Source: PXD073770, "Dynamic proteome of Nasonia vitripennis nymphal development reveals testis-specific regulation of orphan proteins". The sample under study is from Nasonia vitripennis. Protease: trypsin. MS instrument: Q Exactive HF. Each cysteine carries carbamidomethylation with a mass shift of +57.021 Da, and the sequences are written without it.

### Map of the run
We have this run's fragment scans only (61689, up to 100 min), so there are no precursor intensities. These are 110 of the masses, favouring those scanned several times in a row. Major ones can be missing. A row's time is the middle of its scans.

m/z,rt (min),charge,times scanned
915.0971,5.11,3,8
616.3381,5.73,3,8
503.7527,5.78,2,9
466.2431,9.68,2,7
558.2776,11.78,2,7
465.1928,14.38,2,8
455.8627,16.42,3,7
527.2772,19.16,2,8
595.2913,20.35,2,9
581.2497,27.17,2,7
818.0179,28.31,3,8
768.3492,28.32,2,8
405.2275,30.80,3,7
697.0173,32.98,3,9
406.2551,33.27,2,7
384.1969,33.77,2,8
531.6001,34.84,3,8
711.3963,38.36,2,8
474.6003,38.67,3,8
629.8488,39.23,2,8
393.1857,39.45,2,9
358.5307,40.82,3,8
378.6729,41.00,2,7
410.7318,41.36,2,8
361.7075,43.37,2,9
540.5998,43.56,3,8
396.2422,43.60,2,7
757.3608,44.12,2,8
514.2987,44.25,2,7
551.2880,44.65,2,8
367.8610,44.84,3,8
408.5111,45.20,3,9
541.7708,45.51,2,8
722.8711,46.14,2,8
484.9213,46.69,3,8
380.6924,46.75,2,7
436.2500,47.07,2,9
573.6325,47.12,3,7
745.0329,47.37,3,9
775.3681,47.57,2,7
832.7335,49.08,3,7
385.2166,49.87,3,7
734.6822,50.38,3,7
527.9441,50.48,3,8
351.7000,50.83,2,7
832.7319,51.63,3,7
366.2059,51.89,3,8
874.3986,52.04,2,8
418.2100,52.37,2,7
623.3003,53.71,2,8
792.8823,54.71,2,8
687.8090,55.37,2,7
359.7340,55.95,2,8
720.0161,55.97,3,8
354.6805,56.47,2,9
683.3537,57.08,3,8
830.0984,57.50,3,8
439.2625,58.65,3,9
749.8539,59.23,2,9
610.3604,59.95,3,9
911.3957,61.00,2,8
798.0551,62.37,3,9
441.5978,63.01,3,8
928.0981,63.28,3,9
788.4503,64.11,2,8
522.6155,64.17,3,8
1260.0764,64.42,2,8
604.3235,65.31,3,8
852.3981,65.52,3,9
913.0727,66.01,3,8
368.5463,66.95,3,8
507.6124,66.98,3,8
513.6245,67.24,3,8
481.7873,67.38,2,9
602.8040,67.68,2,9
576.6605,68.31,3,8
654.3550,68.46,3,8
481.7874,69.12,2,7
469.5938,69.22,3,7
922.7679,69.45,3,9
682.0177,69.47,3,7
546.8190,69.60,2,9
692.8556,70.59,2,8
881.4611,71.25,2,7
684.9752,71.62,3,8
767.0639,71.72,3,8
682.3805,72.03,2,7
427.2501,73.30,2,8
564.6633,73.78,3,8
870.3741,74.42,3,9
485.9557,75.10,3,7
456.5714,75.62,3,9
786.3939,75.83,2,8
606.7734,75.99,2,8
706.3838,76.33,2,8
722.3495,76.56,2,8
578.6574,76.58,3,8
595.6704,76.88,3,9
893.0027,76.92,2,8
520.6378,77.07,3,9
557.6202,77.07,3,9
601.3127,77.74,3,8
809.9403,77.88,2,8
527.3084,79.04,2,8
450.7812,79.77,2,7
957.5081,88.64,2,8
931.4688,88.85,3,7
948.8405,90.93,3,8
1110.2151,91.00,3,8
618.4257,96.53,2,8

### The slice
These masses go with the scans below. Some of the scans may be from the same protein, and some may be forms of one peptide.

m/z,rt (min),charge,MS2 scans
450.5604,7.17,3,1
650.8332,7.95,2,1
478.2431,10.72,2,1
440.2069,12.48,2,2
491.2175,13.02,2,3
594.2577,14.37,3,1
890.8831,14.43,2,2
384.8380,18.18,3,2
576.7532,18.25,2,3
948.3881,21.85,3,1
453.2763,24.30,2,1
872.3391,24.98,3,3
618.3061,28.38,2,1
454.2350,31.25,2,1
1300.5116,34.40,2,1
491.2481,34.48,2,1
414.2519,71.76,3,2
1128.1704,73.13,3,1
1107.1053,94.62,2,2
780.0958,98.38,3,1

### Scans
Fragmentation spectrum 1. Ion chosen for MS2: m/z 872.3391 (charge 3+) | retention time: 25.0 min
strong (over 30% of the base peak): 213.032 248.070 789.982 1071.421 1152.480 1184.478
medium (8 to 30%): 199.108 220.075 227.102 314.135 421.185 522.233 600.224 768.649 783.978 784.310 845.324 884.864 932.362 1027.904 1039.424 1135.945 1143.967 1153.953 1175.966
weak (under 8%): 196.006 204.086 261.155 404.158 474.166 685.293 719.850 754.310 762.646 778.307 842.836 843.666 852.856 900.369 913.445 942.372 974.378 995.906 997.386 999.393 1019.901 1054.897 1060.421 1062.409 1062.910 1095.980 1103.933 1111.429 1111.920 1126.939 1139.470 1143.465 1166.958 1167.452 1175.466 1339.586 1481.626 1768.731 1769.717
Best match: SCPESGNDSGRFNM[Oxidation]QSCYTCNK (0.99)
From: CCHC-type domain-containing protein (100114151, K7IM87)
Fragment matches: 199.108 int(PE-CO), 220.075 a2, 227.102 int(PE), 248.070 b2, 261.155 y2, 314.135 int(PES), 404.158 y3-NH3, 421.185 y3, 474.166 b4, 522.233 y4, 600.224 int(PESGND), 685.293 y5, 778.307 b14++, 789.982 y20+++, 845.324 y6, 884.864 y14++, 932.362 y7, 942.372 y15++, 995.906 y17-CH4SO++, 999.393 y16++, 1027.904 y17++, 1039.424 y18-CH4SO++, 1060.421 y8, 1062.409 y18-H2O++, 1062.910 y18-NH3++, 1071.421 y18++, 1126.939 y19-H2O++, 1135.945 y19++, 1152.480 y20-CH4SO++, 1175.466 y20-H2O++, 1175.966 y20-NH3++, 1184.478 y20++, 1768.731 y14

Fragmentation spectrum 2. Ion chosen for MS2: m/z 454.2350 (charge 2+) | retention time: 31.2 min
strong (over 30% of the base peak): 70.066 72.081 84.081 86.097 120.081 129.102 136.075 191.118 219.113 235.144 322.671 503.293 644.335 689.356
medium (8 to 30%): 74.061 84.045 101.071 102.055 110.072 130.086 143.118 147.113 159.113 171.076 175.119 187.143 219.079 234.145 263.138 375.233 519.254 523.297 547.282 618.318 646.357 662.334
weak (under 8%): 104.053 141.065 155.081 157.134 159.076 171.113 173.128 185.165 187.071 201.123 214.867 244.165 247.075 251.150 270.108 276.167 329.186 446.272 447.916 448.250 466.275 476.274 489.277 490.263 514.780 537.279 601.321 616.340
Best match: AFADGGTLR (0.99)
From: C2H2-type domain-containing protein (A0A7M7Q2P7)
Fragment matches: 74.061 Imm-T, 86.097 Imm-L/I, 120.081 Imm-F, 175.119 y1, 191.118 a2, 219.113 b2, 446.272 y4, 503.293 y5, 618.318 y6, 689.356 y7

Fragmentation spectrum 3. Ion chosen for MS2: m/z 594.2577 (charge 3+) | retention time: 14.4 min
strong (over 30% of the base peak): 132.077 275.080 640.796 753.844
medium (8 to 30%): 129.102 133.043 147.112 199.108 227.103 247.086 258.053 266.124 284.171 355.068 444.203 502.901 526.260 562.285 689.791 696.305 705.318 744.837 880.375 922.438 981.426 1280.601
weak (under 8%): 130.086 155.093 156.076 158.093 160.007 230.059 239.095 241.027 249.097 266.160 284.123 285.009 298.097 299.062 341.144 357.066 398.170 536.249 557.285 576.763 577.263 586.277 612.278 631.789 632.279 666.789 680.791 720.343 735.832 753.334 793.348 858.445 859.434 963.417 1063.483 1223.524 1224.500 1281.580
Best match: NCPEGGGKTCYICHK (0.99)
From: CCHC-type domain-containing protein (100114151, K7IM87)
Fragment matches: 129.102 y1-H2O, 130.086 y1-NH3, 133.043 Imm-C(cam), 147.112 y1, 199.108 int(PE-CO), 227.103 int(PE), 247.086 a2, 258.053 b2-NH3, 266.160 y2-H2O, 275.080 b2, 284.123 int(PEG), 284.171 y2, 298.097 int(CH), 341.144 int(PEGG), 444.203 y3, 502.901 y13+++, 526.260 int(PEGGGK), 557.285 y4, 631.789 y11-H2O++, 632.279 y11-NH3++, 640.796 y11++, 696.305 y12-H2O++, 705.318 y12++, 720.343 y5, 744.837 y13-H2O++, 753.844 y13++, 880.375 y6, 963.417 y7-H2O, 981.426 y7

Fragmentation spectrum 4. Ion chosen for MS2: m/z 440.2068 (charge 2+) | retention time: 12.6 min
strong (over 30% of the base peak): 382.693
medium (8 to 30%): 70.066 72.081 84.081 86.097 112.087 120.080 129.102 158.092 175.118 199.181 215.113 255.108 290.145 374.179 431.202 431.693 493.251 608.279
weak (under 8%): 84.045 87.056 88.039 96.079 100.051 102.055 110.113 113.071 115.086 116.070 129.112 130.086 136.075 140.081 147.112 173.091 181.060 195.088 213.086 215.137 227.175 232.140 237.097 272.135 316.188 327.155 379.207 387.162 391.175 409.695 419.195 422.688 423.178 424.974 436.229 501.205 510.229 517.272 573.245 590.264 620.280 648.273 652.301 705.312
Best match: DRDGGFGR (0.99)
From: CCHC-type domain-containing protein (100114151, K7IM87)
Fragment matches: 88.039 a1, 112.087 Imm-R-NH3, 120.080 Imm-F, 129.112 Imm-R, 158.092 y1-NH3, 175.118 y1, 215.113 y2-NH3, 232.140 y2, 255.108 b2-NH3, 272.135 b2, 374.179 y7-NH3++, 379.207 y3, 382.693 y7++, 387.162 b3, 431.202 precursor-H2O++, 431.693 precursor-NH3++, 436.229 y4, 493.251 y5, 501.205 b5, 590.264 y6-H2O, 608.279 y6, 620.280 a6, 648.273 b6

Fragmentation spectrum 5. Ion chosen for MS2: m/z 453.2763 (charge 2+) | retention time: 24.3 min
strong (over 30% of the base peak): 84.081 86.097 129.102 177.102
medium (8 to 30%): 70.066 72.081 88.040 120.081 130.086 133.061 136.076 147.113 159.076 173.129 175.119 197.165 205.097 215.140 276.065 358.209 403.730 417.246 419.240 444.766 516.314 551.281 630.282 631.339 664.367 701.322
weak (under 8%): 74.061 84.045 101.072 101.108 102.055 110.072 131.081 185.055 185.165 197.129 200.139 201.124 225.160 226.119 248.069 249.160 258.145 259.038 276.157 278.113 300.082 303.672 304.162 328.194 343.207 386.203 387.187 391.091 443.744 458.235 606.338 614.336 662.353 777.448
Best match: KILFQEK (0.99)
From: CCHC-type domain-containing protein (100116612, A0A7M7G1J8)
Fragment matches: 84.045 Imm-E-H2O, 84.081 Imm-K-NH3, 86.097 Imm-L/I, 101.072 Imm-Q, 101.108 a1, 102.055 Imm-E, 120.081 Imm-F, 129.102 y1-H2O, 130.086 y1-NH3, 147.113 y1, 225.160 b2-NH3, 258.145 y2-H2O, 276.157 y2, 386.203 y3-H2O, 387.187 y3-NH3, 444.766 precursor-NH3++, 551.281 y4, 664.367 y5, 777.448 y6
Probable second peptide in the scan: DCDVIER, charge 2, m/z 453.70; its peaks: 175.119 y1, 276.065 b2, 304.162 y2, 391.091 b3, 417.246 y3, 516.314 y4, 631.339 y5

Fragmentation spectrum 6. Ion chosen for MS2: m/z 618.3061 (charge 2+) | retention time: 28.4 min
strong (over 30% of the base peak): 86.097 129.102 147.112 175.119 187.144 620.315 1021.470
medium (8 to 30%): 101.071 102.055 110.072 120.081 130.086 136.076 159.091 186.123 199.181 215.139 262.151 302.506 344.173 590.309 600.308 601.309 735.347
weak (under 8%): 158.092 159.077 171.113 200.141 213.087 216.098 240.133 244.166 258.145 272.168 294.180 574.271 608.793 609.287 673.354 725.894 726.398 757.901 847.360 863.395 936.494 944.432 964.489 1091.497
Best match: TLGTQDPYGQR (0.99)
From: AT-rich interactive domain-containing protein 2 (A0A7M7HDL8)
Fragment matches: 86.097 Imm-L/I, 101.071 Imm-Q, 136.076 Imm-Y, 158.092 y1-NH3, 159.077 int(GT), 171.113 int(LG), 175.119 y1, 187.144 a2, 213.087 int(DP), 215.139 b2, 244.166 a3, 620.315 y5, 735.347 y6, 863.395 y7, 1021.470 y9

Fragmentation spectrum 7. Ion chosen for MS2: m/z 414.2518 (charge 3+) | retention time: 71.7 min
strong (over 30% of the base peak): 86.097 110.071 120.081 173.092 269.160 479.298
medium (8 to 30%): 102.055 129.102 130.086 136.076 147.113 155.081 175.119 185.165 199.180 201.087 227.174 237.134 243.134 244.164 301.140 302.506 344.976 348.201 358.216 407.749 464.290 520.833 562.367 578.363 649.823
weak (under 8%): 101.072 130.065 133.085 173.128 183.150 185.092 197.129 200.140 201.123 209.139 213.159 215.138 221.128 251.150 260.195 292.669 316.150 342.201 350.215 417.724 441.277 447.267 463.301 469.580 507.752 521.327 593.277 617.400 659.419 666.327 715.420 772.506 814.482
Best match: AELLVHVPIHI (0.99)
From: C2H2-type domain-containing protein (A0A7M7Q2P7)
Fragment matches: 86.097 Imm-L/I, 102.055 Imm-E, 110.071 Imm-H, 173.092 a2, 185.165 int(LV-CO), 197.129 int(VP), 199.180 int(LL-CO), 201.087 b2, 209.139 int(VH-CO), 213.159 int(LV), 215.138 int(EL-CO), 227.174 int(LL), 237.134 int(VH), 243.134 int(EL), 251.150 y2-H2O, 269.160 y2, 348.201 int(PIH), 350.215 int(LVH), 358.216 y6++, 407.749 y7++, 447.267 int(HVPI), 463.301 int(LLVH), 464.290 y8++, 479.298 y4, 520.833 y9++, 578.363 y5, 715.420 y6, 814.482 y7

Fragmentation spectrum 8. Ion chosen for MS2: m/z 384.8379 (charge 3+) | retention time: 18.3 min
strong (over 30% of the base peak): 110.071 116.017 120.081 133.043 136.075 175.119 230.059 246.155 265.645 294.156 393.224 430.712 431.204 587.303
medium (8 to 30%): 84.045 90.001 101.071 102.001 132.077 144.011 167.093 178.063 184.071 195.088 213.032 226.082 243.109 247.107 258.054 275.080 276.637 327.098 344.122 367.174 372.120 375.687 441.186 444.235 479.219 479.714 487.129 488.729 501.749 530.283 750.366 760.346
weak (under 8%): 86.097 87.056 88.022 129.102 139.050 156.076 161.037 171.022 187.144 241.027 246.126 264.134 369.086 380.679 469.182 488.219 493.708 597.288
Best match: CNQYGHFAR (0.99)
From: CCHC-type domain-containing protein (100114151, K7IM87)
Fragment matches: 84.045 Imm-Q-NH3, 87.056 Imm-N, 101.071 Imm-Q, 110.071 Imm-H, 120.081 Imm-F, 133.043 a1, 136.075 Imm-Y, 167.093 int(GH-CO), 175.119 y1, 195.088 int(GH), 243.109 int(NQ), 246.155 y2, 258.054 b2-NH3, 265.645 y4++, 275.080 b2, 294.156 y5++, 367.174 y6-NH3++, 375.687 y6++, 393.224 y3, 431.204 y7-NH3++, 530.283 y4, 587.303 y5, 750.366 y6

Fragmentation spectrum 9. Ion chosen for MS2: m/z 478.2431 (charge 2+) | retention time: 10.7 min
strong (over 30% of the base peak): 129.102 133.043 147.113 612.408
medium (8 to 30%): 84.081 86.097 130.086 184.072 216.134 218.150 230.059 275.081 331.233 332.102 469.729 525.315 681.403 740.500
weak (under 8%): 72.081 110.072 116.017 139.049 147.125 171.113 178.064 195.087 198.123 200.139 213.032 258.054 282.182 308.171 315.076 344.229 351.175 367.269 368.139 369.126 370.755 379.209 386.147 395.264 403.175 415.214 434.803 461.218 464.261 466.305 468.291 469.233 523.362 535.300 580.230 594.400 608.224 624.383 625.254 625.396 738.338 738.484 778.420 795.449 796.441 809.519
Best match: CNGVGHIAK (0.99)
From: CCHC-type domain-containing protein (100114151, K7IM87)
Fragment matches: 72.081 Imm-V, 84.081 Imm-K-NH3, 86.097 Imm-L/I, 110.072 Imm-H, 129.102 y1-H2O, 130.086 y1-NH3, 133.043 a1, 147.113 y1, 195.087 int(GH), 200.139 y2-H2O, 218.150 y2, 258.054 b2-NH3, 275.081 b2, 308.171 int(GHI), 315.076 b3-NH3, 331.233 y3, 332.102 b3, 351.175 int(GVGH), 379.209 int(GHIA), 468.291 y4, 469.233 precursor-H2O++, 469.729 precursor-NH3++, 525.315 y5, 608.224 b6-NH3, 624.383 y6, 625.254 b6, 681.403 y7, 738.338 b7, 778.420 y8-NH3, 795.449 y8
Probable second peptide in the scan: SKKPALIAK, charge 2, m/z 478.32; its peaks: 216.134 b2, 344.229 b3, 612.408 y6, 738.484 b7, 740.500 y7, 809.519 b8

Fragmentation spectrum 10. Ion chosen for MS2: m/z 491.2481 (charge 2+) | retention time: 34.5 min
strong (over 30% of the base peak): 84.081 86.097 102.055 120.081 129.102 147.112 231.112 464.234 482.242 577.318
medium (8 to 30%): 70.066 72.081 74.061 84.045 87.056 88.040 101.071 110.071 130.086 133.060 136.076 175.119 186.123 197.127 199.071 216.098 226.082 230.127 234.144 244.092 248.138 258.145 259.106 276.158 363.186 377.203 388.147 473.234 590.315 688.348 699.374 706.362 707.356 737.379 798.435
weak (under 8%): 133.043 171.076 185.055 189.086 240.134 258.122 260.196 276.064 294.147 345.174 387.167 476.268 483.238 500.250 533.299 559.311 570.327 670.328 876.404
Best match: QFELSTEK (0.99)
From: CCHC-type domain-containing protein (100116612, A0A7M7G1J8)
Fragment matches: 74.061 Imm-T, 84.045 Imm-E-H2O, 84.081 Imm-K-NH3, 86.097 Imm-L/I, 101.071 a1, 102.055 Imm-E, 120.081 Imm-F, 129.102 y1-H2O, 130.086 y1-NH3, 147.112 y1, 171.076 int(ST-H2O), 189.086 int(ST), 248.138 a2, 258.122 b2-H2O, 258.145 y2-H2O, 259.106 b2-NH3, 276.158 y2, 345.174 y6-NH3++, 377.203 y3, 387.167 b3-H2O, 388.147 b3-NH3, 464.234 y4, 482.242 precursor-H2O++, 500.250 b4-H2O, 559.311 y5-H2O, 577.318 y5, 688.348 y6-H2O, 706.362 y6

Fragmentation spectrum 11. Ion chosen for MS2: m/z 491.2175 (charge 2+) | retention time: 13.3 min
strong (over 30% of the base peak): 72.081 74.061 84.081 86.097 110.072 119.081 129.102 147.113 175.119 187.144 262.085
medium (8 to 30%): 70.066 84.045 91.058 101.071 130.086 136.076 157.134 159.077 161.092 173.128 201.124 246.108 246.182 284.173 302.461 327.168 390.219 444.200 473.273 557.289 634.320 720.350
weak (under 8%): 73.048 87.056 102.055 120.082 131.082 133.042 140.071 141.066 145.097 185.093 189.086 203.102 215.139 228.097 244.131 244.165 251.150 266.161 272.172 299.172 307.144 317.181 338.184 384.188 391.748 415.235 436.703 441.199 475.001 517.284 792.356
Compared with scan 3, the neutral mass is about 799.33 Da lighter. Recurring here: that scan's y1, y2, y3, y4 and y5.
Best match: TCYICHK (0.99)
From: CCHC-type domain-containing protein (100114151, K7IM87)
Fragment matches: 74.061 a1, 84.081 Imm-K-NH3, 86.097 Imm-L/I, 110.072 Imm-H, 129.102 y1-H2O, 130.086 y1-NH3, 133.042 Imm-C(cam), 136.076 Imm-Y, 147.113 y1, 262.085 b2, 266.161 y2-H2O, 284.173 y2, 444.200 y3, 557.289 y4, 720.350 y5

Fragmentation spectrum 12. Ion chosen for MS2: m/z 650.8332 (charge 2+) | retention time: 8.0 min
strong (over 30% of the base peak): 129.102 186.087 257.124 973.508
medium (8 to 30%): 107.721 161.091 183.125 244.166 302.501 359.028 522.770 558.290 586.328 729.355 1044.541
Best match: ANAAGGSSRPSTPK (0.90)
From: AT-rich interactive domain-containing protein 2 (A0A7M7HDL8)
Fragment matches: 129.102 y1-H2O, 186.087 b2, 244.166 y2, 257.124 b3, 522.770 y11++, 558.290 y12++, 973.508 y10, 1044.541 y11

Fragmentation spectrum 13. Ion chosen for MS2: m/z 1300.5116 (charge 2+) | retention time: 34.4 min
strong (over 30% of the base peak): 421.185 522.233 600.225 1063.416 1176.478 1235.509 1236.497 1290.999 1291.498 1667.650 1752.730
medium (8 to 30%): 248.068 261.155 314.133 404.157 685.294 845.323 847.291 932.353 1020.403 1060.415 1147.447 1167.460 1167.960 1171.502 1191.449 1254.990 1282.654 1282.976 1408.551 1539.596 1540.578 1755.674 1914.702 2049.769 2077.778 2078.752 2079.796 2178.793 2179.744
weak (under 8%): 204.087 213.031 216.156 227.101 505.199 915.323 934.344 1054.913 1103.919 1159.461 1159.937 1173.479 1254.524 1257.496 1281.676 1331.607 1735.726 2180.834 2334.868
Best match: SCPESGNDSGRFNMQSCYTCNK with an M+1 precursor (0.99)
From: CCHC-type domain-containing protein (100114151, K7IM87)
Fragment matches: 227.101 int(PE), 248.068 b2, 261.155 y2, 314.133 int(PES), 404.157 y3-NH3, 421.185 y3, 505.199 y4-NH3, 522.233 y4, 600.225 int(PESGND), 685.294 y5, 845.323 y6, 847.291 b8, 915.323 y7-NH3, 932.353 y7, 1054.913 y18-NH3++, 1060.415 y8, 1063.416 y18++, 1147.447 b11, 1167.460 y20-H2O++, 1167.960 y20-NH3++, 1176.478 y20++, 1191.449 y9, 1290.999 precursor-H2O++, 1291.498 precursor-NH3++, 1408.551 b13, 1539.596 b14, 1667.650 b15, 1735.726 y14-NH3, 1752.730 y14, 1914.702 b17, 2049.769 a18, 2077.778 b18, 2178.793 b19

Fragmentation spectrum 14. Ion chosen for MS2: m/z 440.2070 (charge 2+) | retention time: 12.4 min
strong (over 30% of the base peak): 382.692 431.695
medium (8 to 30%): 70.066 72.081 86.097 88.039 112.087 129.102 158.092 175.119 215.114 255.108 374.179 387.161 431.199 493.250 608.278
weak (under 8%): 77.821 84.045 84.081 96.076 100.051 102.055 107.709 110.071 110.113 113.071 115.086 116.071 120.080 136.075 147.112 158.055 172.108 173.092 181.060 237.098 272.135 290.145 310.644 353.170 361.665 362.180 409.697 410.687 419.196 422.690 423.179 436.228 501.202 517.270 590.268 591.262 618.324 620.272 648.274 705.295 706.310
The same precursor as scan 4 and at about the same time. Shared peaks include scan 4's b3, b5, b6, y1, y4, y5, y6 and y7++.
Best match: DRDGGFGR (0.99)
From: CCHC-type domain-containing protein (100114151, K7IM87)
Fragment matches: 88.039 a1, 112.087 Imm-R-NH3, 120.080 Imm-F, 158.092 y1-NH3, 175.119 y1, 215.114 y2-NH3, 255.108 b2-NH3, 272.135 b2, 362.180 y3-NH3, 374.179 y7-NH3++, 382.692 y7++, 387.161 b3, 431.199 precursor-H2O++, 431.695 precursor-NH3++, 436.228 y4, 493.250 y5, 501.202 b5, 590.268 y6-H2O, 608.278 y6, 648.274 b6, 705.295 b7

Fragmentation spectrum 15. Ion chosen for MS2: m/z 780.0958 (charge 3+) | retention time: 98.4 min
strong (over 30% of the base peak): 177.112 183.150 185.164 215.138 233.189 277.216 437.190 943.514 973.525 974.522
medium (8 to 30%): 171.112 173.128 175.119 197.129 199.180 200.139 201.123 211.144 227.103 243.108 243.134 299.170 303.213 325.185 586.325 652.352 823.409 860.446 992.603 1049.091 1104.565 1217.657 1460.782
Best match: GANPLAIELLELMLELDAEKR (0.90)
From: mitogen-activated protein kinase (A0A7M6UCL3)
Fragment matches: 175.119 y1, 243.108 b3, 303.213 y2, 325.185 int(NPL), 860.446 y7, 943.514 y16++, 973.525 y8, 974.522 y8 iso1, 1104.565 y9, 1217.657 y10

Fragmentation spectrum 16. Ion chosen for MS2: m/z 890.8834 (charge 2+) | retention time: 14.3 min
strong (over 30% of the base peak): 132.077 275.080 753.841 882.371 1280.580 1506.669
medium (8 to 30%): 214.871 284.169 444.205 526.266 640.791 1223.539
The same neutral mass as scan 3, at another charge and at about the same time. The peaks in common include that scan's b2, y2, y3, y11++ and y13++.
Best match: NCPEGGGKTCYICHK (0.90)
From: CCHC-type domain-containing protein (100114151, K7IM87)
Fragment matches: 275.080 b2, 284.169 y2, 444.205 y3, 640.791 y11++, 753.841 y13++, 882.371 precursor-NH3++, 1223.539 y10, 1280.580 y11, 1506.669 y13

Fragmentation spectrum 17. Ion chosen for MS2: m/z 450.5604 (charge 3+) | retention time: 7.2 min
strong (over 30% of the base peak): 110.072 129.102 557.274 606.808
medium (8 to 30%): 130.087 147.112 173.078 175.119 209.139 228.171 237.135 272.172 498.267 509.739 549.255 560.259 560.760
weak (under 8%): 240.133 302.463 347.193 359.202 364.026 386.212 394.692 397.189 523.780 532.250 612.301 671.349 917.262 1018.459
Best match: HVGNRDNPTPSR (0.99)
From: RRM domain-containing protein (100116671, A0A7M7INB6)
Fragment matches: 110.072 Imm-H, 175.119 y1, 209.139 a2, 237.135 b2, 359.202 y3, 397.189 b7++, 557.274 y10++, 606.808 y11++, 671.349 y6

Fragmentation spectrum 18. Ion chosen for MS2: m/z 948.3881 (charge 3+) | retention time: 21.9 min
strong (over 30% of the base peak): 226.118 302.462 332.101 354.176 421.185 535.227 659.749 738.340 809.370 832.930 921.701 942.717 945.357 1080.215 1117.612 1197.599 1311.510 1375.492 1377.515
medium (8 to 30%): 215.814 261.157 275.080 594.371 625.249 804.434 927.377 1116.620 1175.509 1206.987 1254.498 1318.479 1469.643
Compared with scan 9, the neutral mass is about 1887.67 Da heavier. Shared peaks include that scan's b2, b3, b6 and b7.
Best match: CNGVGHIAKDCQQGPEM[Oxidation]SCYNCNK (0.99)
From: CCHC-type domain-containing protein (100114151, K7IM87)
Fragment matches: 261.157 y2, 275.080 b2, 332.101 b3, 421.185 y3, 535.227 y4, 625.249 b6, 659.749 y10++, 738.340 b7, 809.370 b8, 942.717 precursor-NH3+++, 945.357 y7, 1206.987 y20++, 1311.510 y11-CH4SO, 1318.479 y10, 1375.492 y11

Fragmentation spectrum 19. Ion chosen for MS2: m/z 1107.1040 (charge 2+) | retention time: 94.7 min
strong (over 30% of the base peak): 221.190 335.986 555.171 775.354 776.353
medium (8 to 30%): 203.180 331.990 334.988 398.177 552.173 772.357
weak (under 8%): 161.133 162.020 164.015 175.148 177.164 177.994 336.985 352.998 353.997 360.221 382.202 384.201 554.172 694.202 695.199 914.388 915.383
Best match: ANTSSIPQAVYKAVFIYVNK (0.25)
From: BEN domain-containing protein (A0A7M7Q732), if the peptide is right
Fragment matches: 360.221 y3

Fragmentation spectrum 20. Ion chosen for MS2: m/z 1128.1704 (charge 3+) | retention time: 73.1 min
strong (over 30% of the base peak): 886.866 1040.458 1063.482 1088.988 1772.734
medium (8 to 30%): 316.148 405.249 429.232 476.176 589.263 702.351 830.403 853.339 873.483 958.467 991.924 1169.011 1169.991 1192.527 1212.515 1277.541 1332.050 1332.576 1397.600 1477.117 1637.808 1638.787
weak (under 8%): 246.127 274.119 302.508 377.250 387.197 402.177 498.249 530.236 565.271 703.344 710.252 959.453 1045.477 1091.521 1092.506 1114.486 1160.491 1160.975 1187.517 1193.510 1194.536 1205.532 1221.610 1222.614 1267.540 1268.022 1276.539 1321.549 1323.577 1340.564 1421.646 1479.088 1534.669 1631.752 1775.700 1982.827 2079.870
Best match: no confident match
Some peaks fit a peptide that may have been co-isolated: SDIICLQQSCPPPIPGCHEEPIGGFCCPR, charge 3, m/z 1127.84; its peaks: 316.148 b3, 429.232 b4, 589.263 b5, 702.351 b6, 830.403 b7, 853.339 y7, 958.467 b8, 1063.482 y9, 1192.527 y10, 1205.532 b10, 1772.734 y15

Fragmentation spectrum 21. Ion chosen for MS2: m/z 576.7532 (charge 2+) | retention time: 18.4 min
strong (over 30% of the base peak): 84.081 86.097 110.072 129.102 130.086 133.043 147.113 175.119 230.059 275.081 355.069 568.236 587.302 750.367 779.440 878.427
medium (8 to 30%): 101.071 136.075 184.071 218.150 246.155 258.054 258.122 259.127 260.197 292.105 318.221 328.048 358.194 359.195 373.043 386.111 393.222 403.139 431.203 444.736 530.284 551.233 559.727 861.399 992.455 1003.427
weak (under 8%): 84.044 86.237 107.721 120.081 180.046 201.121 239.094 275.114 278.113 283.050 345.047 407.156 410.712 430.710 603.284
Same neutral mass as scan 8, in a different charge state and at about the same time. Shared peaks include scan 8's b2, y1, y2, y3, y4, y5 and y6.
Best match: CNQYGHFAR (0.99)
From: CCHC-type domain-containing protein (100114151, K7IM87)
Fragment matches: 84.044 Imm-Q-NH3, 101.071 Imm-Q, 110.072 Imm-H, 120.081 Imm-F, 133.043 a1, 136.075 Imm-Y, 175.119 y1, 246.155 y2, 258.054 b2-NH3, 275.081 b2, 386.111 b3-NH3, 393.222 y3, 403.139 b3, 431.203 y7-NH3++, 530.284 y4, 568.236 precursor-NH3++, 587.302 y5, 750.367 y6, 861.399 y7-NH3, 878.427 y7, 992.455 y8

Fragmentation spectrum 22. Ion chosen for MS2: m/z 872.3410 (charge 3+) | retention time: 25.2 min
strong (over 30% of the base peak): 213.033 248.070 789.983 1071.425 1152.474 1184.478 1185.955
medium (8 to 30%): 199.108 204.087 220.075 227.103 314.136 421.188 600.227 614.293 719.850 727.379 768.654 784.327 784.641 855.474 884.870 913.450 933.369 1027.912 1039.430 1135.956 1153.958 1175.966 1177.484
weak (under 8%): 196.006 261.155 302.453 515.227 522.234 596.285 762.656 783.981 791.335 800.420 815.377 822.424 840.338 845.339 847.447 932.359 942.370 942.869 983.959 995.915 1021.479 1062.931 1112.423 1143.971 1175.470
The same precursor as scan 1 and at about the same time. The peaks in common include scan 1's y7, y14++, y15++, y17++, y18++, y19++, y20++ and y20+++.
Best match: SCPESGNDSGRFNM[Oxidation]QSCYTCNK (0.99)
From: CCHC-type domain-containing protein (100114151, K7IM87)
Fragment matches: 199.108 int(PE-CO), 220.075 a2, 227.103 int(PE), 248.070 b2, 261.155 y2, 314.136 int(PES), 421.188 y3, 522.234 y4, 600.227 int(PESGND), 789.983 y20+++, 845.339 y6, 884.870 y14++, 932.359 y7, 933.369 y15-H2O++, 942.370 y15++, 942.869 y15++ iso1, 995.915 y17-CH4SO++, 1027.912 y17++, 1039.430 y18-CH4SO++, 1062.931 y18-NH3++, 1071.425 y18++, 1135.956 y19++, 1152.474 y20-CH4SO++, 1175.470 y20-H2O++, 1175.966 y20-NH3++, 1184.478 y20++

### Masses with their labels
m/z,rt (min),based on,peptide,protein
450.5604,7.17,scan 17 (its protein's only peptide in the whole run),HVGNRDNPTPSR,RRM domain-containing protein (A0A7M7INB6) (rests on one peptide)
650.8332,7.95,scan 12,ANAAGGSSRPSTPK,AT-rich interactive domain-containing protein 2 (A0A7M7HDL8)
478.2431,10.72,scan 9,CNGVGHIAK,CCHC-type domain-containing protein (K7IM87)
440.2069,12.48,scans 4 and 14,DRDGGFGR,CCHC-type domain-containing protein (K7IM87)
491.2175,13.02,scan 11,TCYICHK,CCHC-type domain-containing protein (K7IM87)
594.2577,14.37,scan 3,NCPEGGGKTCYICHK,CCHC-type domain-containing protein (K7IM87)
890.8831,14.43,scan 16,NCPEGGGKTCYICHK,CCHC-type domain-containing protein (K7IM87)
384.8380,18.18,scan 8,CNQYGHFAR,CCHC-type domain-containing protein (K7IM87)
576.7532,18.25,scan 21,CNQYGHFAR,CCHC-type domain-containing protein (K7IM87)
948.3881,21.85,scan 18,CNGVGHIAKDCQQGPEM[Oxidation]SCYNCNK,CCHC-type domain-containing protein (K7IM87)
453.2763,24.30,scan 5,KILFQEK,CCHC-type domain-containing protein (A0A7M7G1J8)
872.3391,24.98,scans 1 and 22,SCPESGNDSGRFNM[Oxidation]QSCYTCNK,CCHC-type domain-containing protein (K7IM87)
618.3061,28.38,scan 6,TLGTQDPYGQR,AT-rich interactive domain-containing protein 2 (A0A7M7HDL8)
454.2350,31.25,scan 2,AFADGGTLR,C2H2-type domain-containing protein (A0A7M7Q2P7)
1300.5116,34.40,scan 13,SCPESGNDSGRFNMQSCYTCNK with an M+1 precursor,CCHC-type domain-containing protein (K7IM87)
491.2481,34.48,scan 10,QFELSTEK,CCHC-type domain-containing protein (A0A7M7G1J8)
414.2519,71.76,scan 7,AELLVHVPIHI,C2H2-type domain-containing protein (A0A7M7Q2P7)
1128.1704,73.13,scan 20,no label,-
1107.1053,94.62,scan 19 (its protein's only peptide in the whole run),ANTSSIPQAVYKAVFIYVNK (only a guess),"BEN domain-containing protein (A0A7M7Q732), if the peptide is right (rests on one peptide)"
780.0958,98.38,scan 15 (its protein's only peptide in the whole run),GANPLAIELLELMLELDAEKR,mitogen-activated protein kinase (A0A7M6UCL3) (rests on one peptide)

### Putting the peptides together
- Scans 1, 3, 4, 8, 9, 11, 13, 14, 16, 18, 21 and 22: 7 peptides of CCHC-type domain-containing protein (100114151, K7IM87). These scans cover residues 34-41, 49-57, 69-92, 99-120 and 127-141 of its 155 residues.
- Scans 2 and 7: 2 peptides of C2H2-type domain-containing protein (A0A7M7Q2P7). These scans cover residues 581-589 and 1110-1120 of its 1120 residues.
- Scans 5 and 10: 2 peptides of CCHC-type domain-containing protein (100116612, A0A7M7G1J8). These scans cover residues 148-154 and 167-174 of its 281 residues.
- Scans 6 and 12: 2 peptides of AT-rich interactive domain-containing protein 2 (A0A7M7HDL8). These scans cover residues 370-380 and 709-722 of its 2012 residues.